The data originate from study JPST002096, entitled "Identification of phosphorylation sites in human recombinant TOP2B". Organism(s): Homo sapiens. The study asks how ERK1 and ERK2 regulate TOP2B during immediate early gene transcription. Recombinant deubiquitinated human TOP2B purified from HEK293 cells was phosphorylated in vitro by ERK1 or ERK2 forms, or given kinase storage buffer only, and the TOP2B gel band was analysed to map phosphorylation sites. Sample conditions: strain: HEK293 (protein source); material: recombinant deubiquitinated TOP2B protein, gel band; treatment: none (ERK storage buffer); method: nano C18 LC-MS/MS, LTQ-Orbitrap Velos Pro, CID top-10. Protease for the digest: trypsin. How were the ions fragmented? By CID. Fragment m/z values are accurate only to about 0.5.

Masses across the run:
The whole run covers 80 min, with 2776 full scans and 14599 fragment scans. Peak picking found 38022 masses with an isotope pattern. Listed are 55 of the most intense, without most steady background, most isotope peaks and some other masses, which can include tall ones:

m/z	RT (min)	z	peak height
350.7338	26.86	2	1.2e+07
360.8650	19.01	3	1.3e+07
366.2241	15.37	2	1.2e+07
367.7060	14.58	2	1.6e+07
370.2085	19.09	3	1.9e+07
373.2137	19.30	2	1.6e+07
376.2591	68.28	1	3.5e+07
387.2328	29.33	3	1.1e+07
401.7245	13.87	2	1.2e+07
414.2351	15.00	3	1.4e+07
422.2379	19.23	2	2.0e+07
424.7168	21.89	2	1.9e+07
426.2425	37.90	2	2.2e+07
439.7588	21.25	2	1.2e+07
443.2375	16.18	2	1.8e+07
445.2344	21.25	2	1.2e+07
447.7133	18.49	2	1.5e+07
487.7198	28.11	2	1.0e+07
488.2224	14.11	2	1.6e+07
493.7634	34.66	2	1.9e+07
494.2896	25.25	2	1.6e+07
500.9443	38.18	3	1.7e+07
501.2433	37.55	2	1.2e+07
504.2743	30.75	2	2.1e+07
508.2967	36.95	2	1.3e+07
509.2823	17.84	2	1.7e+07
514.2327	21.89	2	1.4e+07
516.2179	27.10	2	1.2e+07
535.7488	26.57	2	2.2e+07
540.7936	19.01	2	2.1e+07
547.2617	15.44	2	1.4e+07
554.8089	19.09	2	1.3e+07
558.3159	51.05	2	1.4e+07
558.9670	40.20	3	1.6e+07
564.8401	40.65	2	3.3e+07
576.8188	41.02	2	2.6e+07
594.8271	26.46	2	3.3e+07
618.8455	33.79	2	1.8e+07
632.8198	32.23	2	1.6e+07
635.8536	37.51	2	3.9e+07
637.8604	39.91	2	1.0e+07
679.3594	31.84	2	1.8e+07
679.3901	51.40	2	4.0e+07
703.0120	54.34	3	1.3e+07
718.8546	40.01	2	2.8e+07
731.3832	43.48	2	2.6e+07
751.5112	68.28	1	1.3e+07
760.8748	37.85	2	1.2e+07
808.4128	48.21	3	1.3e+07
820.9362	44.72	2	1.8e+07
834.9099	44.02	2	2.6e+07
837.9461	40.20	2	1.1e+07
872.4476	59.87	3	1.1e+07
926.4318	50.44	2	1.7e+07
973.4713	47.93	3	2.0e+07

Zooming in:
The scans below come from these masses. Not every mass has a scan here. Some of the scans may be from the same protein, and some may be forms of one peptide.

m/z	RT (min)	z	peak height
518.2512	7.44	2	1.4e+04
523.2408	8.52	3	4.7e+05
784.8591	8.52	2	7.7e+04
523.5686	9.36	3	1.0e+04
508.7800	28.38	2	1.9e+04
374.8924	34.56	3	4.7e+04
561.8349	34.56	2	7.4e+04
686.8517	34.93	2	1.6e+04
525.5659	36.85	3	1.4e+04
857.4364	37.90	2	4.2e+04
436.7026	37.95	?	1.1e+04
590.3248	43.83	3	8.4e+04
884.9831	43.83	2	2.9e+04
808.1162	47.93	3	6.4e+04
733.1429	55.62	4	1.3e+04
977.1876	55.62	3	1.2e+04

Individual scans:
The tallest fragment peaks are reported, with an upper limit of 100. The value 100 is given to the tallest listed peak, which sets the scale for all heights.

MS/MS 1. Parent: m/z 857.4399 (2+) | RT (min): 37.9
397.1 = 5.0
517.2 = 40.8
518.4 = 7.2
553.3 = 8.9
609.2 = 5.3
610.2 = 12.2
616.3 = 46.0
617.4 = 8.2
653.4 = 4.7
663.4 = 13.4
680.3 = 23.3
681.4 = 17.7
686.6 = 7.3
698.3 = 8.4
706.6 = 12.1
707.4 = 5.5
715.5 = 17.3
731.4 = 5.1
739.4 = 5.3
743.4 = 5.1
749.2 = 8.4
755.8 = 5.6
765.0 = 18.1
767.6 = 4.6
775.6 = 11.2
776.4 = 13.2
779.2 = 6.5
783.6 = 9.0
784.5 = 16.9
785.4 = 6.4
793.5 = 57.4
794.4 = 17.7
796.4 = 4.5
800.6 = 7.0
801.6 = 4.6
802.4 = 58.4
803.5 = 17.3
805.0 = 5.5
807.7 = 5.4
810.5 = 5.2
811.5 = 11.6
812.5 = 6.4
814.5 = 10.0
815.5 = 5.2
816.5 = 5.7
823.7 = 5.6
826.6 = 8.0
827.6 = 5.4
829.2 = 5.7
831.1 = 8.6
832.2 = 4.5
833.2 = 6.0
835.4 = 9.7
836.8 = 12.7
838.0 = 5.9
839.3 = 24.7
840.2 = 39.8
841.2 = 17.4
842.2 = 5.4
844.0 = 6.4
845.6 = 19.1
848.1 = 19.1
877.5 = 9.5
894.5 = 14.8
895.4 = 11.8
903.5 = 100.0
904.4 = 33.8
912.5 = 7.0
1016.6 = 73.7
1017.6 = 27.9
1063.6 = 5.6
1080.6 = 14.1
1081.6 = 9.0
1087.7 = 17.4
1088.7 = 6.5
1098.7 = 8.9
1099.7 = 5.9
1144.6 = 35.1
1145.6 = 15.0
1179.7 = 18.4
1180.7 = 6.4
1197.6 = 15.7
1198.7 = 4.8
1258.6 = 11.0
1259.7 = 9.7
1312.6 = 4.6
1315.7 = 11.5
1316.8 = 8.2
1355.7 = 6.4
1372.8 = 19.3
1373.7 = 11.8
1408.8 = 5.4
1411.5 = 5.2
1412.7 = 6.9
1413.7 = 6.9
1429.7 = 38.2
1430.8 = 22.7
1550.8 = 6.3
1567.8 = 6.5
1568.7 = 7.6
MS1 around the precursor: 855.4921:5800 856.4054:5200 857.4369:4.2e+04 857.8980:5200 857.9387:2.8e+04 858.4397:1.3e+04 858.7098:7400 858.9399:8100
Likeliest peptide: GAGVGGGNGALTWVNNAAK
How sure: 0.99
Ions assigned: 517.2 (y5) | 616.3 (y6) | 802.4 (y7) | 903.5 (y8) | 1016.6 (y9) | 1087.7 (y10) | 1144.6 (y11) | 1258.6 (y12) | 1315.7 (y13) | 1372.8 (y14) | 1429.7 (y15) | 715.5 (y15^2) | 765.0 (y16^2) | 793.5 (y17^2) | 698.3 (b10) | 811.5 (b11) | 912.5 (b12) | 1098.7 (b13) | 1197.6 (b14) | 1355.7 (y14-NH3) | 1412.7 (y15-NH3) | 1568.7 (y17-NH3) | 553.3 (b8-NH3) | 609.2 (b9-H2O) | 610.2 (b9-NH3) | 680.3 (b10-H2O) | 894.5 (b12-H2O) | 1080.6 (b13-H2O) | 1550.8 (b18-NH3) | 784.5 (y7-H2O or y17-H2O^2) | 518.4 (y5+i) | 617.4 (y6+i) | 803.5 (y7+i) | 812.5 (b11+i) | 904.4 (y8+i) | 1017.6 (y9+i) | 1081.6 (b13-H2O+i) | 1088.7 (y10+i) | 1099.7 (b13+i) | 1145.6 (y11+i) | 1198.7 (b14+i) | 1259.7 (y12+i) | 1316.8 (y13+i) | 1373.7 (y14+i) | 1413.7 (y15-NH3+i) | 1430.8 (y15+i)

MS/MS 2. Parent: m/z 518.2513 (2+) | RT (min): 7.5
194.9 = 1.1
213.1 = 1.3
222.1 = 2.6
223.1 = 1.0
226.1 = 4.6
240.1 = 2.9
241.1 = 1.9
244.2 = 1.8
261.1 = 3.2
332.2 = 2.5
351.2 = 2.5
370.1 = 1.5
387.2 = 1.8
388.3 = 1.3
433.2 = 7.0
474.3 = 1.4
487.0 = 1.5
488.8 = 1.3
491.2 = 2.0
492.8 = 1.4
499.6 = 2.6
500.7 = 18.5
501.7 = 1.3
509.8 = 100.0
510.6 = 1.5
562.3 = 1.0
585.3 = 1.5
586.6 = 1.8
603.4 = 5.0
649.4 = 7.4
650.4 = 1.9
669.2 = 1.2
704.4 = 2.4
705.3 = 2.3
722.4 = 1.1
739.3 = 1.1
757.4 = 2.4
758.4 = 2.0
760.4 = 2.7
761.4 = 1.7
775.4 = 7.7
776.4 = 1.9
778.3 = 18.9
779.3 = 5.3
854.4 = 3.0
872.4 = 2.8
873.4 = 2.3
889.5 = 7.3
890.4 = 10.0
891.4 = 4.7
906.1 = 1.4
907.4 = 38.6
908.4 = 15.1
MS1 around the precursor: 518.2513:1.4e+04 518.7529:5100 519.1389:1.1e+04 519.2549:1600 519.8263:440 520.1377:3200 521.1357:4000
Likeliest peptide: KEESETANK
How sure: 0.99
Ions assigned: 261.1 (y2) | 332.2 (y3) | 433.2 (y4) | 649.4 (y6) | 778.3 (y7) | 907.4 (y8) | 603.4 (b5) | 704.4 (b6) | 775.4 (b7) | 760.4 (y7-H2O) | 890.4 (y8-NH3) | 240.1 (b2-H2O) | 757.4 (b7-H2O) | 872.4 (b8-NH3) | 650.4 (y6+i) | 776.4 (b7+i) | 779.3 (y7+i) | 891.4 (y8-NH3+i) | 908.4 (y8+i)

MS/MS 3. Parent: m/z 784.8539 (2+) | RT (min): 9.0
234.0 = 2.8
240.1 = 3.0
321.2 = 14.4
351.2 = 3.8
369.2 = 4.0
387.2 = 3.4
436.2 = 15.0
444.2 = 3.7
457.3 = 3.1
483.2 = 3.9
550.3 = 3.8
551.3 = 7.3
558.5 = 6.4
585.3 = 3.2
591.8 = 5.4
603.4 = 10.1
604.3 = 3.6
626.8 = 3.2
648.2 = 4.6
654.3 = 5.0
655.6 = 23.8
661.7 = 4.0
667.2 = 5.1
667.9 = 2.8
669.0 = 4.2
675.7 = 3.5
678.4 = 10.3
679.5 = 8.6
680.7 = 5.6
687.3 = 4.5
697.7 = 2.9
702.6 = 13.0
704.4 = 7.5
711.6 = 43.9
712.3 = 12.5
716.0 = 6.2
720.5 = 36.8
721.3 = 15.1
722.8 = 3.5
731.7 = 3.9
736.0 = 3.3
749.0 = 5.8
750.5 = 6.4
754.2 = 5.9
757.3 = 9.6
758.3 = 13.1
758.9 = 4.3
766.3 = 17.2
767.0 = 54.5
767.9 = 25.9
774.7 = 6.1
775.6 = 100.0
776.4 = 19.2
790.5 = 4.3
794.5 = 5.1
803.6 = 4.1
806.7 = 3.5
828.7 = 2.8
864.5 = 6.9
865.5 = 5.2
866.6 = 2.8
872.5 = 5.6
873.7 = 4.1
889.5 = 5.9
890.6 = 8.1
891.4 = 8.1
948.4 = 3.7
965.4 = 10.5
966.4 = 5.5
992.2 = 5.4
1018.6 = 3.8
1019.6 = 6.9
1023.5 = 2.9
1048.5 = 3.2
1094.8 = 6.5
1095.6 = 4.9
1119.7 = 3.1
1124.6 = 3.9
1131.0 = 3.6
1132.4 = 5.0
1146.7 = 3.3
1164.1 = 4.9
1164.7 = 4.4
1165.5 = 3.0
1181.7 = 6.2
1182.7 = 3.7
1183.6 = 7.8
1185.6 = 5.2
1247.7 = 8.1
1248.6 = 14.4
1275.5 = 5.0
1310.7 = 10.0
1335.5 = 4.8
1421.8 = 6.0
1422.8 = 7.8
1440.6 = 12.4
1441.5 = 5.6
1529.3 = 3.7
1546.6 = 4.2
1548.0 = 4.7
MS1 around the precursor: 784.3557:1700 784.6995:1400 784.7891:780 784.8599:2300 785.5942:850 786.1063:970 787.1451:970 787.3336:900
Relative to scan 2, this peptide measures about 533.21 Da heavier. Recurring here: scan 2's b5 and b6. Shifted by that mass: that scan's y2 to 794.5 (y7 here), y8 to 1440.6 (y13 here).
Likeliest peptide: KEESETAN(deam)KN(deam)DSSK
How sure: 0.95
Ions assigned: 321.2 (y3) | 436.2 (y4) | 551.3 (y5) | 794.5 (y7) | 1095.6 (y10) | 1440.6 (y13) | 387.2 (b3) | 603.4 (b5) | 704.4 (b6) | 890.6 (b8) | 1018.6 (b9) | 1248.6 (b11) | 1335.5 (b12) | 948.4 (y9-H2O) | 1164.7 (y11-H2O) | 369.2 (b3-H2O) | 457.3 (b4-NH3) | 585.3 (b5-H2O) | 687.3 (b6-NH3) | 757.3 (b7-H2O) | 758.3 (b7-NH3) | 872.5 (b8-H2O) | 604.3 (b5+i) | 1441.5 (y13+i)

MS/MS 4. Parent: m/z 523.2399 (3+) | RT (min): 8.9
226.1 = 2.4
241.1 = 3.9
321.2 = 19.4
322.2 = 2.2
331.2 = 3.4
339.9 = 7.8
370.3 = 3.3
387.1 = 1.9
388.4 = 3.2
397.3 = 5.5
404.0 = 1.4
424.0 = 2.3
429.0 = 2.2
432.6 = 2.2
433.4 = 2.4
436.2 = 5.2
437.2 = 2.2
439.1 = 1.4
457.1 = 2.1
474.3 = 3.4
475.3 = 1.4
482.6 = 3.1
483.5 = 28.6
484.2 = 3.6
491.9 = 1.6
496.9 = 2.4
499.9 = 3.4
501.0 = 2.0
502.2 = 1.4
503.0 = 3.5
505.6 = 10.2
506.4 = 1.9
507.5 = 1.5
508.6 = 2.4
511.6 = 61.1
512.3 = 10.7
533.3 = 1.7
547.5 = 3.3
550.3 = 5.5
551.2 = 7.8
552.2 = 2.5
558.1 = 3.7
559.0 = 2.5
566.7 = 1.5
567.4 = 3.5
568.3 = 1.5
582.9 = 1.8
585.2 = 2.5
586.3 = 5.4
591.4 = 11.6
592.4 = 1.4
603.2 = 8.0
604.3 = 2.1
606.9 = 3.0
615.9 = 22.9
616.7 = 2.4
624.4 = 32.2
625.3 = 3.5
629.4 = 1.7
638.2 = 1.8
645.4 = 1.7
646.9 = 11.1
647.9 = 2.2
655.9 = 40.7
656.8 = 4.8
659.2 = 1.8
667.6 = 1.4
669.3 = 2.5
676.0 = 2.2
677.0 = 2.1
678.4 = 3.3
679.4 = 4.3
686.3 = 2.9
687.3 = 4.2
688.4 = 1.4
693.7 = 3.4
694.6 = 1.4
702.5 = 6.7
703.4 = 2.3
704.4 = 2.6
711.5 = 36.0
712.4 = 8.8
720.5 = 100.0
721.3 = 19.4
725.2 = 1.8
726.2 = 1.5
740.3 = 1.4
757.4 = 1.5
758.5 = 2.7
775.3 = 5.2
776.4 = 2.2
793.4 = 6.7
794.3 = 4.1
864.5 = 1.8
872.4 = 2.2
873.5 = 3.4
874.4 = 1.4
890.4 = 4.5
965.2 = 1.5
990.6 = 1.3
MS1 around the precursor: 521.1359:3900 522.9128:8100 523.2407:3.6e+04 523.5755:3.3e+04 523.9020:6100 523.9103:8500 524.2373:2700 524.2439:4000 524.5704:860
Compared with scan 3, the neutral mass is about 1.00 Da lighter. Recurring here: that scan's b5, b6, b8, y3 and y4.
Likeliest peptide: KEESETAN(deam)KNDSSK
How sure: 0.80
Could also be: KEESETANKN(deam)DSSK (0.20)
Positional isomers that this scan does not fully resolve.
Ions assigned, assuming the first: 321.2 (y3) | 436.2 (y4) | 550.3 (y5) | 678.4 (y6) | 793.4 (y7) | 397.3 (y7^2) | 483.5 (y9^2) | 591.4 (y11^2) | 655.9 (y12^2) | 720.5 (y13^2) | 603.2 (b5) | 704.4 (b6) | 890.4 (b8) | 624.4 (b11^2) | 711.5 (b13^2) | 646.9 (y12-H2O^2) | 241.1 (b2-NH3) | 585.2 (b5-H2O) | 586.3 (b5-NH3) | 686.3 (b6-H2O) | 872.4 (b8-H2O) | 604.3 (b5+i) | 794.3 (y7+i)

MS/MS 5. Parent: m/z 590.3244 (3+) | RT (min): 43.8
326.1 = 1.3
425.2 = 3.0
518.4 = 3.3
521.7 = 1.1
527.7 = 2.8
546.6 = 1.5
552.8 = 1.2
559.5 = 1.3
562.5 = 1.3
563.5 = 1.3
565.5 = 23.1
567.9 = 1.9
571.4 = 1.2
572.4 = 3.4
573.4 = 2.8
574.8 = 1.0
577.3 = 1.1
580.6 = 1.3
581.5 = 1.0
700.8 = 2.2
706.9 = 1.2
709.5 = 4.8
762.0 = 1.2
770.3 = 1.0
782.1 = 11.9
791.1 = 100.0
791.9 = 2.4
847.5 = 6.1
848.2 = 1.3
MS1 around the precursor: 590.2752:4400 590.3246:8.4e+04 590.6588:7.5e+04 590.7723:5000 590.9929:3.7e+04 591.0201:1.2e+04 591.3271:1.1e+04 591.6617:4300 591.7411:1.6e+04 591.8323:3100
Likeliest peptide: TQLEHILLRPDTYIG
How sure: 0.99
Ions assigned: 709.5 (b12^2) | 791.1 (b13^2) | 527.7 (b13^3) | 847.5 (b14^2) | 565.5 (b14^3) | 782.1 (b13-H2O^2)

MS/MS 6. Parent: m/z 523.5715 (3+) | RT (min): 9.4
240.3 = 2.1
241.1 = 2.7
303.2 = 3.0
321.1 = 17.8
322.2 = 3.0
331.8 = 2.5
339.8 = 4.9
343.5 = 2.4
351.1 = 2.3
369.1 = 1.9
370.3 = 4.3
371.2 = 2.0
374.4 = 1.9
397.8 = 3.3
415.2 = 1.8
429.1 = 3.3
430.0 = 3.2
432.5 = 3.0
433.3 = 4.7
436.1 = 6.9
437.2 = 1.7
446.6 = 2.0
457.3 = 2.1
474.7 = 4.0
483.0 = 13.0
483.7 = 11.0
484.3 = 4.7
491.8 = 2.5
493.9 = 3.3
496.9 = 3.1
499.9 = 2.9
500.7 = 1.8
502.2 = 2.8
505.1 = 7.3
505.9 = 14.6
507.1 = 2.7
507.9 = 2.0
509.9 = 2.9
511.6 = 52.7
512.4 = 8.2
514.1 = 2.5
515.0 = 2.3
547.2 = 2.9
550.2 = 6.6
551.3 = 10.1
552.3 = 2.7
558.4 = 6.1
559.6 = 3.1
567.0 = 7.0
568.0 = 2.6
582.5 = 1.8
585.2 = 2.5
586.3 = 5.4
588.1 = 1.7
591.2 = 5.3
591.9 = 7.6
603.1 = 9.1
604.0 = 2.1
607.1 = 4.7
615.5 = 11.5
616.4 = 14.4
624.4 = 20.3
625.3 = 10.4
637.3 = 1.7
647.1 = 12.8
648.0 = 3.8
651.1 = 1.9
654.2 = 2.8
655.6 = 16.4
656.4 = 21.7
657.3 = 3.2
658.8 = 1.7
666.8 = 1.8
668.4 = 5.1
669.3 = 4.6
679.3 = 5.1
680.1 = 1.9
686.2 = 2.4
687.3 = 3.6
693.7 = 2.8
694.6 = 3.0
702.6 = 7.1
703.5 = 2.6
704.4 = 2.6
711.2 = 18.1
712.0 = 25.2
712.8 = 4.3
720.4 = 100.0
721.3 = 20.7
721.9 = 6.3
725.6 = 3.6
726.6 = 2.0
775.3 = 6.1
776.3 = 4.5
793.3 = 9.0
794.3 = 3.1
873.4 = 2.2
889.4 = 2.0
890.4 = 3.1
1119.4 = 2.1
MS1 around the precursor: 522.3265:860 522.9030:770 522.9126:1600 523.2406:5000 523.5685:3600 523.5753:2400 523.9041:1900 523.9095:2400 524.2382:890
Same neutral mass as scan 3, at another charge and at about the same time. Shared peaks include scan 3's b5, b8, y3, y4 and y5.
Likeliest peptide: KEESETAN(deam)KN(deam)DSSK
How sure: 0.95
Ions assigned: 321.1 (y3) | 436.1 (y4) | 551.3 (y5) | 679.3 (y6) | 483.7 (y9^2) | 656.4 (y12^2) | 720.4 (y13^2) | 603.1 (b5) | 775.3 (b7) | 890.4 (b8) | 712.0 (b13^2 or y13-H2O^2) | 437.2 (y4+i) | 552.3 (y5+i) | 604.0 (b5+i) | 680.1 (y6+i)

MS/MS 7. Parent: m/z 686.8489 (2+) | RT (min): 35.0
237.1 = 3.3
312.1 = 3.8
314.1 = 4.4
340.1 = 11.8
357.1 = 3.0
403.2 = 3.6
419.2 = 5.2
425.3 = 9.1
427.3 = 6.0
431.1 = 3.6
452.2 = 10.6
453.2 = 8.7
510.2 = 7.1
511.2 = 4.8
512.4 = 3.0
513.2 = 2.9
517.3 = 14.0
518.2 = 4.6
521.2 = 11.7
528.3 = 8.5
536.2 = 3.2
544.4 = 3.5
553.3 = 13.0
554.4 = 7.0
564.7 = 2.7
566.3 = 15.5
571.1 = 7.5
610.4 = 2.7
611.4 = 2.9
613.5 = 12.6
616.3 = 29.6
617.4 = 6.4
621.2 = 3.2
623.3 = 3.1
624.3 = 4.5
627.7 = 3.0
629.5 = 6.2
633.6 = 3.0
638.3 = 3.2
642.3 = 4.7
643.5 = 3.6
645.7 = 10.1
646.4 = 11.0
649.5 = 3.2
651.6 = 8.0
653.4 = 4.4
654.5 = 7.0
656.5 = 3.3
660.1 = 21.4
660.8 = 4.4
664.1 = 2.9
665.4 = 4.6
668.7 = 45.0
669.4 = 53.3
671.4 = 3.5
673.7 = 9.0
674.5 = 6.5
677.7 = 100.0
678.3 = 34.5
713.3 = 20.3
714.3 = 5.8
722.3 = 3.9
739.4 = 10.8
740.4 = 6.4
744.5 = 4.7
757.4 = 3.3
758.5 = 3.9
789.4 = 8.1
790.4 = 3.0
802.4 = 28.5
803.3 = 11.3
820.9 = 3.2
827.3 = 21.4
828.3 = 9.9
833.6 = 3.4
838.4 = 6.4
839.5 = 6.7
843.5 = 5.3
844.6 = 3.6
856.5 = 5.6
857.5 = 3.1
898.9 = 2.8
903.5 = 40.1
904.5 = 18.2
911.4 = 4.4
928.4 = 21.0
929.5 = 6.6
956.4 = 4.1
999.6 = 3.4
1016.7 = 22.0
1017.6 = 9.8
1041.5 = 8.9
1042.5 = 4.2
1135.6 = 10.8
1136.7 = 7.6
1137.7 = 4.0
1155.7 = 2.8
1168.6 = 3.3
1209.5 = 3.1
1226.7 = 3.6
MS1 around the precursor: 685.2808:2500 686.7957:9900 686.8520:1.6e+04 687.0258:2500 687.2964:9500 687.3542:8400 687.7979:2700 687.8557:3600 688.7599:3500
Against scan 1, this peptide measures about 341.18 Da lighter. The peaks in common include that scan's y5, y6, y7, y8 and y9. Shifted by that mass: scan 1's b10 to 357.1 (b5 here), b13 to 757.4 (b8 here), b14 to 856.5 (b9 here).
Likeliest peptide: GGNGALTWVNNAAK
How sure: 0.99
Ions assigned: 403.2 (y4) | 517.3 (y5) | 616.3 (y6) | 802.4 (y7) | 903.5 (y8) | 1016.7 (y9) | 357.1 (b5) | 757.4 (b8) | 856.5 (b9) | 1155.7 (b12) | 1226.7 (b13) | 340.1 (b5-NH3) | 553.3 (b7-H2O) | 739.4 (b8-H2O) | 838.4 (b9-H2O) | 839.5 (b9-NH3) | 1209.5 (b13-NH3) | 452.2 (b6-H2O or y8^2) | 677.7 (p-H2O^2) | 518.2 (y5+i) | 617.4 (y6+i) | 803.3 (y7+i) | 857.5 (b9+i) | 904.5 (y8+i) | 1017.6 (y9+i)

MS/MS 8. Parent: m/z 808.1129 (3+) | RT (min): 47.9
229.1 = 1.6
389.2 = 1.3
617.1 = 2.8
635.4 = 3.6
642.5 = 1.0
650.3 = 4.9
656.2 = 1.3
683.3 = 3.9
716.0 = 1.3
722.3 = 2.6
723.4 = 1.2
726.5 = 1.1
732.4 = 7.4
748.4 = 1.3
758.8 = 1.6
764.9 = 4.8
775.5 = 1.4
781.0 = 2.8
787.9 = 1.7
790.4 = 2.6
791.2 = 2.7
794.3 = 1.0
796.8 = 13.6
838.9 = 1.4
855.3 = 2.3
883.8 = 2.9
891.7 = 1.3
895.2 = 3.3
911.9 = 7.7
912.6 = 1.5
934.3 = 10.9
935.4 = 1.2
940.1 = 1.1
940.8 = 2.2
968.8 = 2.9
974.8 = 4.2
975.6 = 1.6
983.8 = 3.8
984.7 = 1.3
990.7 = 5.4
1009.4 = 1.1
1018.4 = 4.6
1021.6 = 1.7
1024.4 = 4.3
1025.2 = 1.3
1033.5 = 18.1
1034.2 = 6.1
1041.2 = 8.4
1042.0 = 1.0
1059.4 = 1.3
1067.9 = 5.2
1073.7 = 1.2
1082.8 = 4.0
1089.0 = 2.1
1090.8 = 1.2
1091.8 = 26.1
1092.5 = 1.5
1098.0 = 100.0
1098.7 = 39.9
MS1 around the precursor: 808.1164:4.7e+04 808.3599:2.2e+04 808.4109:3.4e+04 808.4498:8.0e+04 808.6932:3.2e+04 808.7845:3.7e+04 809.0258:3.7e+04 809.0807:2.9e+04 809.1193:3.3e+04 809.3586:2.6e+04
Likeliest peptide: KTQLEHILLRPDTYIGSVEPL
How sure: 0.55
Ions assigned: 617.1 (b10^2) | 983.8 (b17^2) | 1098.0 (b19^2) | 1033.5 (y18^2 or b18^2)

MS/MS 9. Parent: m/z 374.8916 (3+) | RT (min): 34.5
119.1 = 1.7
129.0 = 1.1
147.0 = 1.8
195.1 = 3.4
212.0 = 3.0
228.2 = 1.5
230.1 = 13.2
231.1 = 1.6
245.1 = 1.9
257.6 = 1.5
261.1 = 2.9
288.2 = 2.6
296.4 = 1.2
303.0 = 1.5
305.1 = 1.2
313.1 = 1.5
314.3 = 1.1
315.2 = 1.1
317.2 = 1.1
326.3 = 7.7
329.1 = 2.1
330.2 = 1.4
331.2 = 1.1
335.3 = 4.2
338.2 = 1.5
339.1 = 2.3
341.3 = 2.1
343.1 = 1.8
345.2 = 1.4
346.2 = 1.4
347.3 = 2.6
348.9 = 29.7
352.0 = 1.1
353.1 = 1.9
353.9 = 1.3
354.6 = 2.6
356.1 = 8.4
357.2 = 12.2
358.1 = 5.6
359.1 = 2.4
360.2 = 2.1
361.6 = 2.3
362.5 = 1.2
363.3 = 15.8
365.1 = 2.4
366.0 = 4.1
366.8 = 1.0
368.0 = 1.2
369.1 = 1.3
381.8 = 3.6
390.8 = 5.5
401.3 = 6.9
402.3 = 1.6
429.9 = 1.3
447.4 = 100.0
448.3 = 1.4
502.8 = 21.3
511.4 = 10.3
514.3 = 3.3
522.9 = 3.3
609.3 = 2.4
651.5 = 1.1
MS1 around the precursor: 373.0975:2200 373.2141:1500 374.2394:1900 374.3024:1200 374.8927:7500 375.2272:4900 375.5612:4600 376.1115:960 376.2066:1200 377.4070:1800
Likeliest peptide: TQLEHILLR
How sure: 0.99
Ions assigned: 288.2 (y2) | 401.3 (y3) | 514.3 (y4) | 390.8 (y6^2) | 447.4 (y7^2) | 511.4 (y8^2) | 230.1 (b2) | 609.3 (b5) | 361.6 (b6^2) | 212.0 (b2-H2O) | 402.3 (y3+i)

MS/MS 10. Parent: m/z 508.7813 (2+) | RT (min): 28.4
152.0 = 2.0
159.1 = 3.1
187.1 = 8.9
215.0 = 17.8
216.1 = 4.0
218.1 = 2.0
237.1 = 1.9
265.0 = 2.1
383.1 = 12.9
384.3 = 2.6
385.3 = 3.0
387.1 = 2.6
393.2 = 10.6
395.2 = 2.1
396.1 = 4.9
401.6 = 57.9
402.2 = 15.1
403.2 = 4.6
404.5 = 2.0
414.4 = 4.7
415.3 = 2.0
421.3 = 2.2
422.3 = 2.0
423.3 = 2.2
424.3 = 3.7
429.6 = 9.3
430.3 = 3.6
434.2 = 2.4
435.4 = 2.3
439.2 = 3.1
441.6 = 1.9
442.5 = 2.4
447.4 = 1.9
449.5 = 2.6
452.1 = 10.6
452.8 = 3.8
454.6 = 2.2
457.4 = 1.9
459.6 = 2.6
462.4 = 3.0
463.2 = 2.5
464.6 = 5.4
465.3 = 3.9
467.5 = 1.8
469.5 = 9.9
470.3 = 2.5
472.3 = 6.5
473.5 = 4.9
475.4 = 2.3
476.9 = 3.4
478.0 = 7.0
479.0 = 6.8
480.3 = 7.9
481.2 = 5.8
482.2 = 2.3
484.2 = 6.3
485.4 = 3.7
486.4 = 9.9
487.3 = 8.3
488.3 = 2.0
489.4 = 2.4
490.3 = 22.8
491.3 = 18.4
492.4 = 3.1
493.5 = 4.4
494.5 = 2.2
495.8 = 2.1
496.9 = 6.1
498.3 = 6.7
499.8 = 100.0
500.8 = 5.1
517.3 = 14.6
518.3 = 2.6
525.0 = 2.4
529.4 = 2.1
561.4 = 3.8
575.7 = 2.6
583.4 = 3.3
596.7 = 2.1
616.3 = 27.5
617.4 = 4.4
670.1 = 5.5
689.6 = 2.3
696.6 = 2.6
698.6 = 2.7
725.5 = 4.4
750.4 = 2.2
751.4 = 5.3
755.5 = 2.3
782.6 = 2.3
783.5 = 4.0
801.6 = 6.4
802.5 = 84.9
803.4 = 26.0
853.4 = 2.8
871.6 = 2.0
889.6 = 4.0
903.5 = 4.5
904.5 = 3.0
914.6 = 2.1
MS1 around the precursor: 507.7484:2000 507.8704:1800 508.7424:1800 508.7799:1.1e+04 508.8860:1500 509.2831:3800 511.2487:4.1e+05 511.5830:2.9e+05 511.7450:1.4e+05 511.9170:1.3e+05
Compared with scan 7, the neutral mass is about 356.14 Da lighter. The peaks in common include that scan's y5, y6, y7 and y8.
Likeliest peptide: LTWVNNAAK
How sure: 0.99
Ions assigned: 218.1 (y2) | 517.3 (y5) | 616.3 (y6) | 802.5 (y7) | 401.6 (y7^2) | 903.5 (y8) | 452.1 (y8^2) | 215.0 (b2) | 383.1 (b3-H2O) | 853.4 (b8-NH3) | 187.1 (a2) | 499.8 (p-H2O^2) | 159.1 (immonium W) | 384.3 (b3-H2O+i) | 518.3 (y5+i) | 617.4 (y6+i) | 803.4 (y7+i) | 904.5 (y8+i)

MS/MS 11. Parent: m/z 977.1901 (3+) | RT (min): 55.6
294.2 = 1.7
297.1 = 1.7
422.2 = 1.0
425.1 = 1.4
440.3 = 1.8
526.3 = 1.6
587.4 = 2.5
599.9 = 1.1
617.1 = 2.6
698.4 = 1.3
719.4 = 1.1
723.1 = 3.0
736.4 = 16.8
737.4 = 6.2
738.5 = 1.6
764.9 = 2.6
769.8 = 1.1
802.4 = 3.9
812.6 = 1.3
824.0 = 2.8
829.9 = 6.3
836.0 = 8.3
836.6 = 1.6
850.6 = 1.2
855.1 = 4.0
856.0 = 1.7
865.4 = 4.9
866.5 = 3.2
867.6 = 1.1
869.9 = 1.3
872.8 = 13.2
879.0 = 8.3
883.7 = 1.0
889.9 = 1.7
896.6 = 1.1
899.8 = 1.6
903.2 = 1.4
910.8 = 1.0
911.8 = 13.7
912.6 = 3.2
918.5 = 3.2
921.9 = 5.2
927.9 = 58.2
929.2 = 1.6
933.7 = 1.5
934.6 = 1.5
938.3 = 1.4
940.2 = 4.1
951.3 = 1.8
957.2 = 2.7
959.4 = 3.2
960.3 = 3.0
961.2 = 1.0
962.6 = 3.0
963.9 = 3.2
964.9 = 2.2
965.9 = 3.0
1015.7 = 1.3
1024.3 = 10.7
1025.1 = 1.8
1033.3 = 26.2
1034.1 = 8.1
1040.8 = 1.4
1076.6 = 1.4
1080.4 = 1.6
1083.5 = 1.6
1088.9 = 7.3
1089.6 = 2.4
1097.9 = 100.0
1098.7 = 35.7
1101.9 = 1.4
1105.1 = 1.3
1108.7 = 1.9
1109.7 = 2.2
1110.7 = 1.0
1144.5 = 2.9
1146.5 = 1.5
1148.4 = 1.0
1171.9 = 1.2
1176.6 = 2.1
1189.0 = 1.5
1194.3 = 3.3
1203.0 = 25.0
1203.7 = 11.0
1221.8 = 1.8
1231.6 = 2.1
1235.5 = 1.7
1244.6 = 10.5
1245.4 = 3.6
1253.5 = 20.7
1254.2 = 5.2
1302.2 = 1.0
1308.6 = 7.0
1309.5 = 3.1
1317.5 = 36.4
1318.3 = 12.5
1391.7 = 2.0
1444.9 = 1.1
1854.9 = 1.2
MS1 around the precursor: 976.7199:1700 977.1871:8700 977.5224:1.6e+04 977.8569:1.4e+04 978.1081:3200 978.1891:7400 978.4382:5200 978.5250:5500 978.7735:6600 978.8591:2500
Likeliest peptide: KTQLEHILLRPDTYIGSVEPLTQFM
How sure: 0.99
Ions assigned: 736.4 (y6) | 865.4 (y7) | 617.1 (b10^2) | 723.1 (b12^2) | 855.1 (b14^2) | 911.8 (b15^2) | 940.2 (b16^2) | 1033.3 (b18^2) | 1097.9 (b19^2) | 1203.0 (b21^2) | 1253.5 (b22^2) | 836.0 (b22^3) | 1317.5 (b23^2) | 918.5 (y16-H2O^2) | 1024.3 (b18-H2O^2) | 872.8 (b23-H2O^3 or b23-NH3^3) | 927.9 (y16^2 or b24^3) | 1244.6 (b22-H2O^2 or b22-NH3^2) | 866.5 (y7+i)

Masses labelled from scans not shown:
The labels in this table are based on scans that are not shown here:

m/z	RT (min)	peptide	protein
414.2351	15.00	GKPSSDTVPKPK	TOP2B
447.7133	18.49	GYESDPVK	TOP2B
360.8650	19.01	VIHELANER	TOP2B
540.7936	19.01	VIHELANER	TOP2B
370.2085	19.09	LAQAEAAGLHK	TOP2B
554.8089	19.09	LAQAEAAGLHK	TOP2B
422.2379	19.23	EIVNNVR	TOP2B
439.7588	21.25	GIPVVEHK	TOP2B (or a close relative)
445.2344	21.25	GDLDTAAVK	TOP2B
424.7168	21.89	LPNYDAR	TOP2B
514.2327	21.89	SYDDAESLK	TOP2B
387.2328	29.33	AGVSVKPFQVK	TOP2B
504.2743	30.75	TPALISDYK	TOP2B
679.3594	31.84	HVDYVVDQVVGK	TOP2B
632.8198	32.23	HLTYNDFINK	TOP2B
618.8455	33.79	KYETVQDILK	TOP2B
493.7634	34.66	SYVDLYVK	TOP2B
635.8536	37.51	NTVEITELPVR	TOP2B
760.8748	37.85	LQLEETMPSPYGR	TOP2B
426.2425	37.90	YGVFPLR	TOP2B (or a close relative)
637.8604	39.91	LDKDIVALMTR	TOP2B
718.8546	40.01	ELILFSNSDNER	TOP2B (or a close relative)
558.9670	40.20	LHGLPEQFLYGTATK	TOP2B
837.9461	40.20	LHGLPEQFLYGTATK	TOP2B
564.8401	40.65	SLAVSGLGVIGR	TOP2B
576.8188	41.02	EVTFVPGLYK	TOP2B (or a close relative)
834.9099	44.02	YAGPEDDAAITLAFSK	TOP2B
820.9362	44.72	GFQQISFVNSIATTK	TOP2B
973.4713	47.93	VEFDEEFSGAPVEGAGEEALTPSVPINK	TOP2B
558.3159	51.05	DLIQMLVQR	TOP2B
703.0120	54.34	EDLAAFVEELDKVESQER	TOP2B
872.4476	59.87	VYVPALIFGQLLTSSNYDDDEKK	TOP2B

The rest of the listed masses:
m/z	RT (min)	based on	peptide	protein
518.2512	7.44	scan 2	KEESETANK	TOP2B
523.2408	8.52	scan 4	KEESETAN(deam)KNDSSK (site uncertain)	TOP2B
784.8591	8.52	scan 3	KEESETAN(deam)KN(deam)DSSK	TOP2B
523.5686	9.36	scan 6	KEESETAN(deam)KN(deam)DSSK	TOP2B
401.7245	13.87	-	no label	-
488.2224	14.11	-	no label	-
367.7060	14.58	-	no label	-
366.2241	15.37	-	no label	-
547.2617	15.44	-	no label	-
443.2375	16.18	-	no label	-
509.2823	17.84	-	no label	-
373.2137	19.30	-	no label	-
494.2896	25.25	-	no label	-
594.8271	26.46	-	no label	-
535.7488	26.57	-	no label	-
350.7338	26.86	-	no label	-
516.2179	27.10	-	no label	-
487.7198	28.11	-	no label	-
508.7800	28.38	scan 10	LTWVNNAAK	a variant or close relative of TOP2B
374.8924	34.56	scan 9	TQLEHILLR	TOP2B (or a close relative)
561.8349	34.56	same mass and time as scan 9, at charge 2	TQLEHILLR	TOP2B (or a close relative)
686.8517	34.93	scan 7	GGNGALTWVNNAAK	a variant or close relative of TOP2B
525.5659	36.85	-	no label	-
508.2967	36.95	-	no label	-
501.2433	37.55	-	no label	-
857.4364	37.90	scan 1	GAGVGGGNGALTWVNNAAK	a variant or close relative of TOP2B
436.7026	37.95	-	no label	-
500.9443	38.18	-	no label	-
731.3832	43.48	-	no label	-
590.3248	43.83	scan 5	TQLEHILLRPDTYIG	TOP2B (or a close relative)
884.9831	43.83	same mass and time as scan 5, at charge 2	TQLEHILLRPDTYIG	TOP2B (or a close relative)
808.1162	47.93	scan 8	KTQLEHILLRPDTYIGSVEPL (uncertain)	TOP2B, if the peptide is right
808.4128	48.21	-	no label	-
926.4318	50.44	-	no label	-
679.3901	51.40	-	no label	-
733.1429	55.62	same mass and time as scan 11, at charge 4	KTQLEHILLRPDTYIGSVEPLTQFM	TOP2B
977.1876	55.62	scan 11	KTQLEHILLRPDTYIGSVEPLTQFM	TOP2B
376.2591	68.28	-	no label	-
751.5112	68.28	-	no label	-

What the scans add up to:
- Scans 1, 2, 3, 4, 5, 6, 7, 9, 10 and 11: 8 peptides of DNA topoisomerase 2-beta (TOP2B, Q02880) or of its close relatives. Scan 8 may belong here too.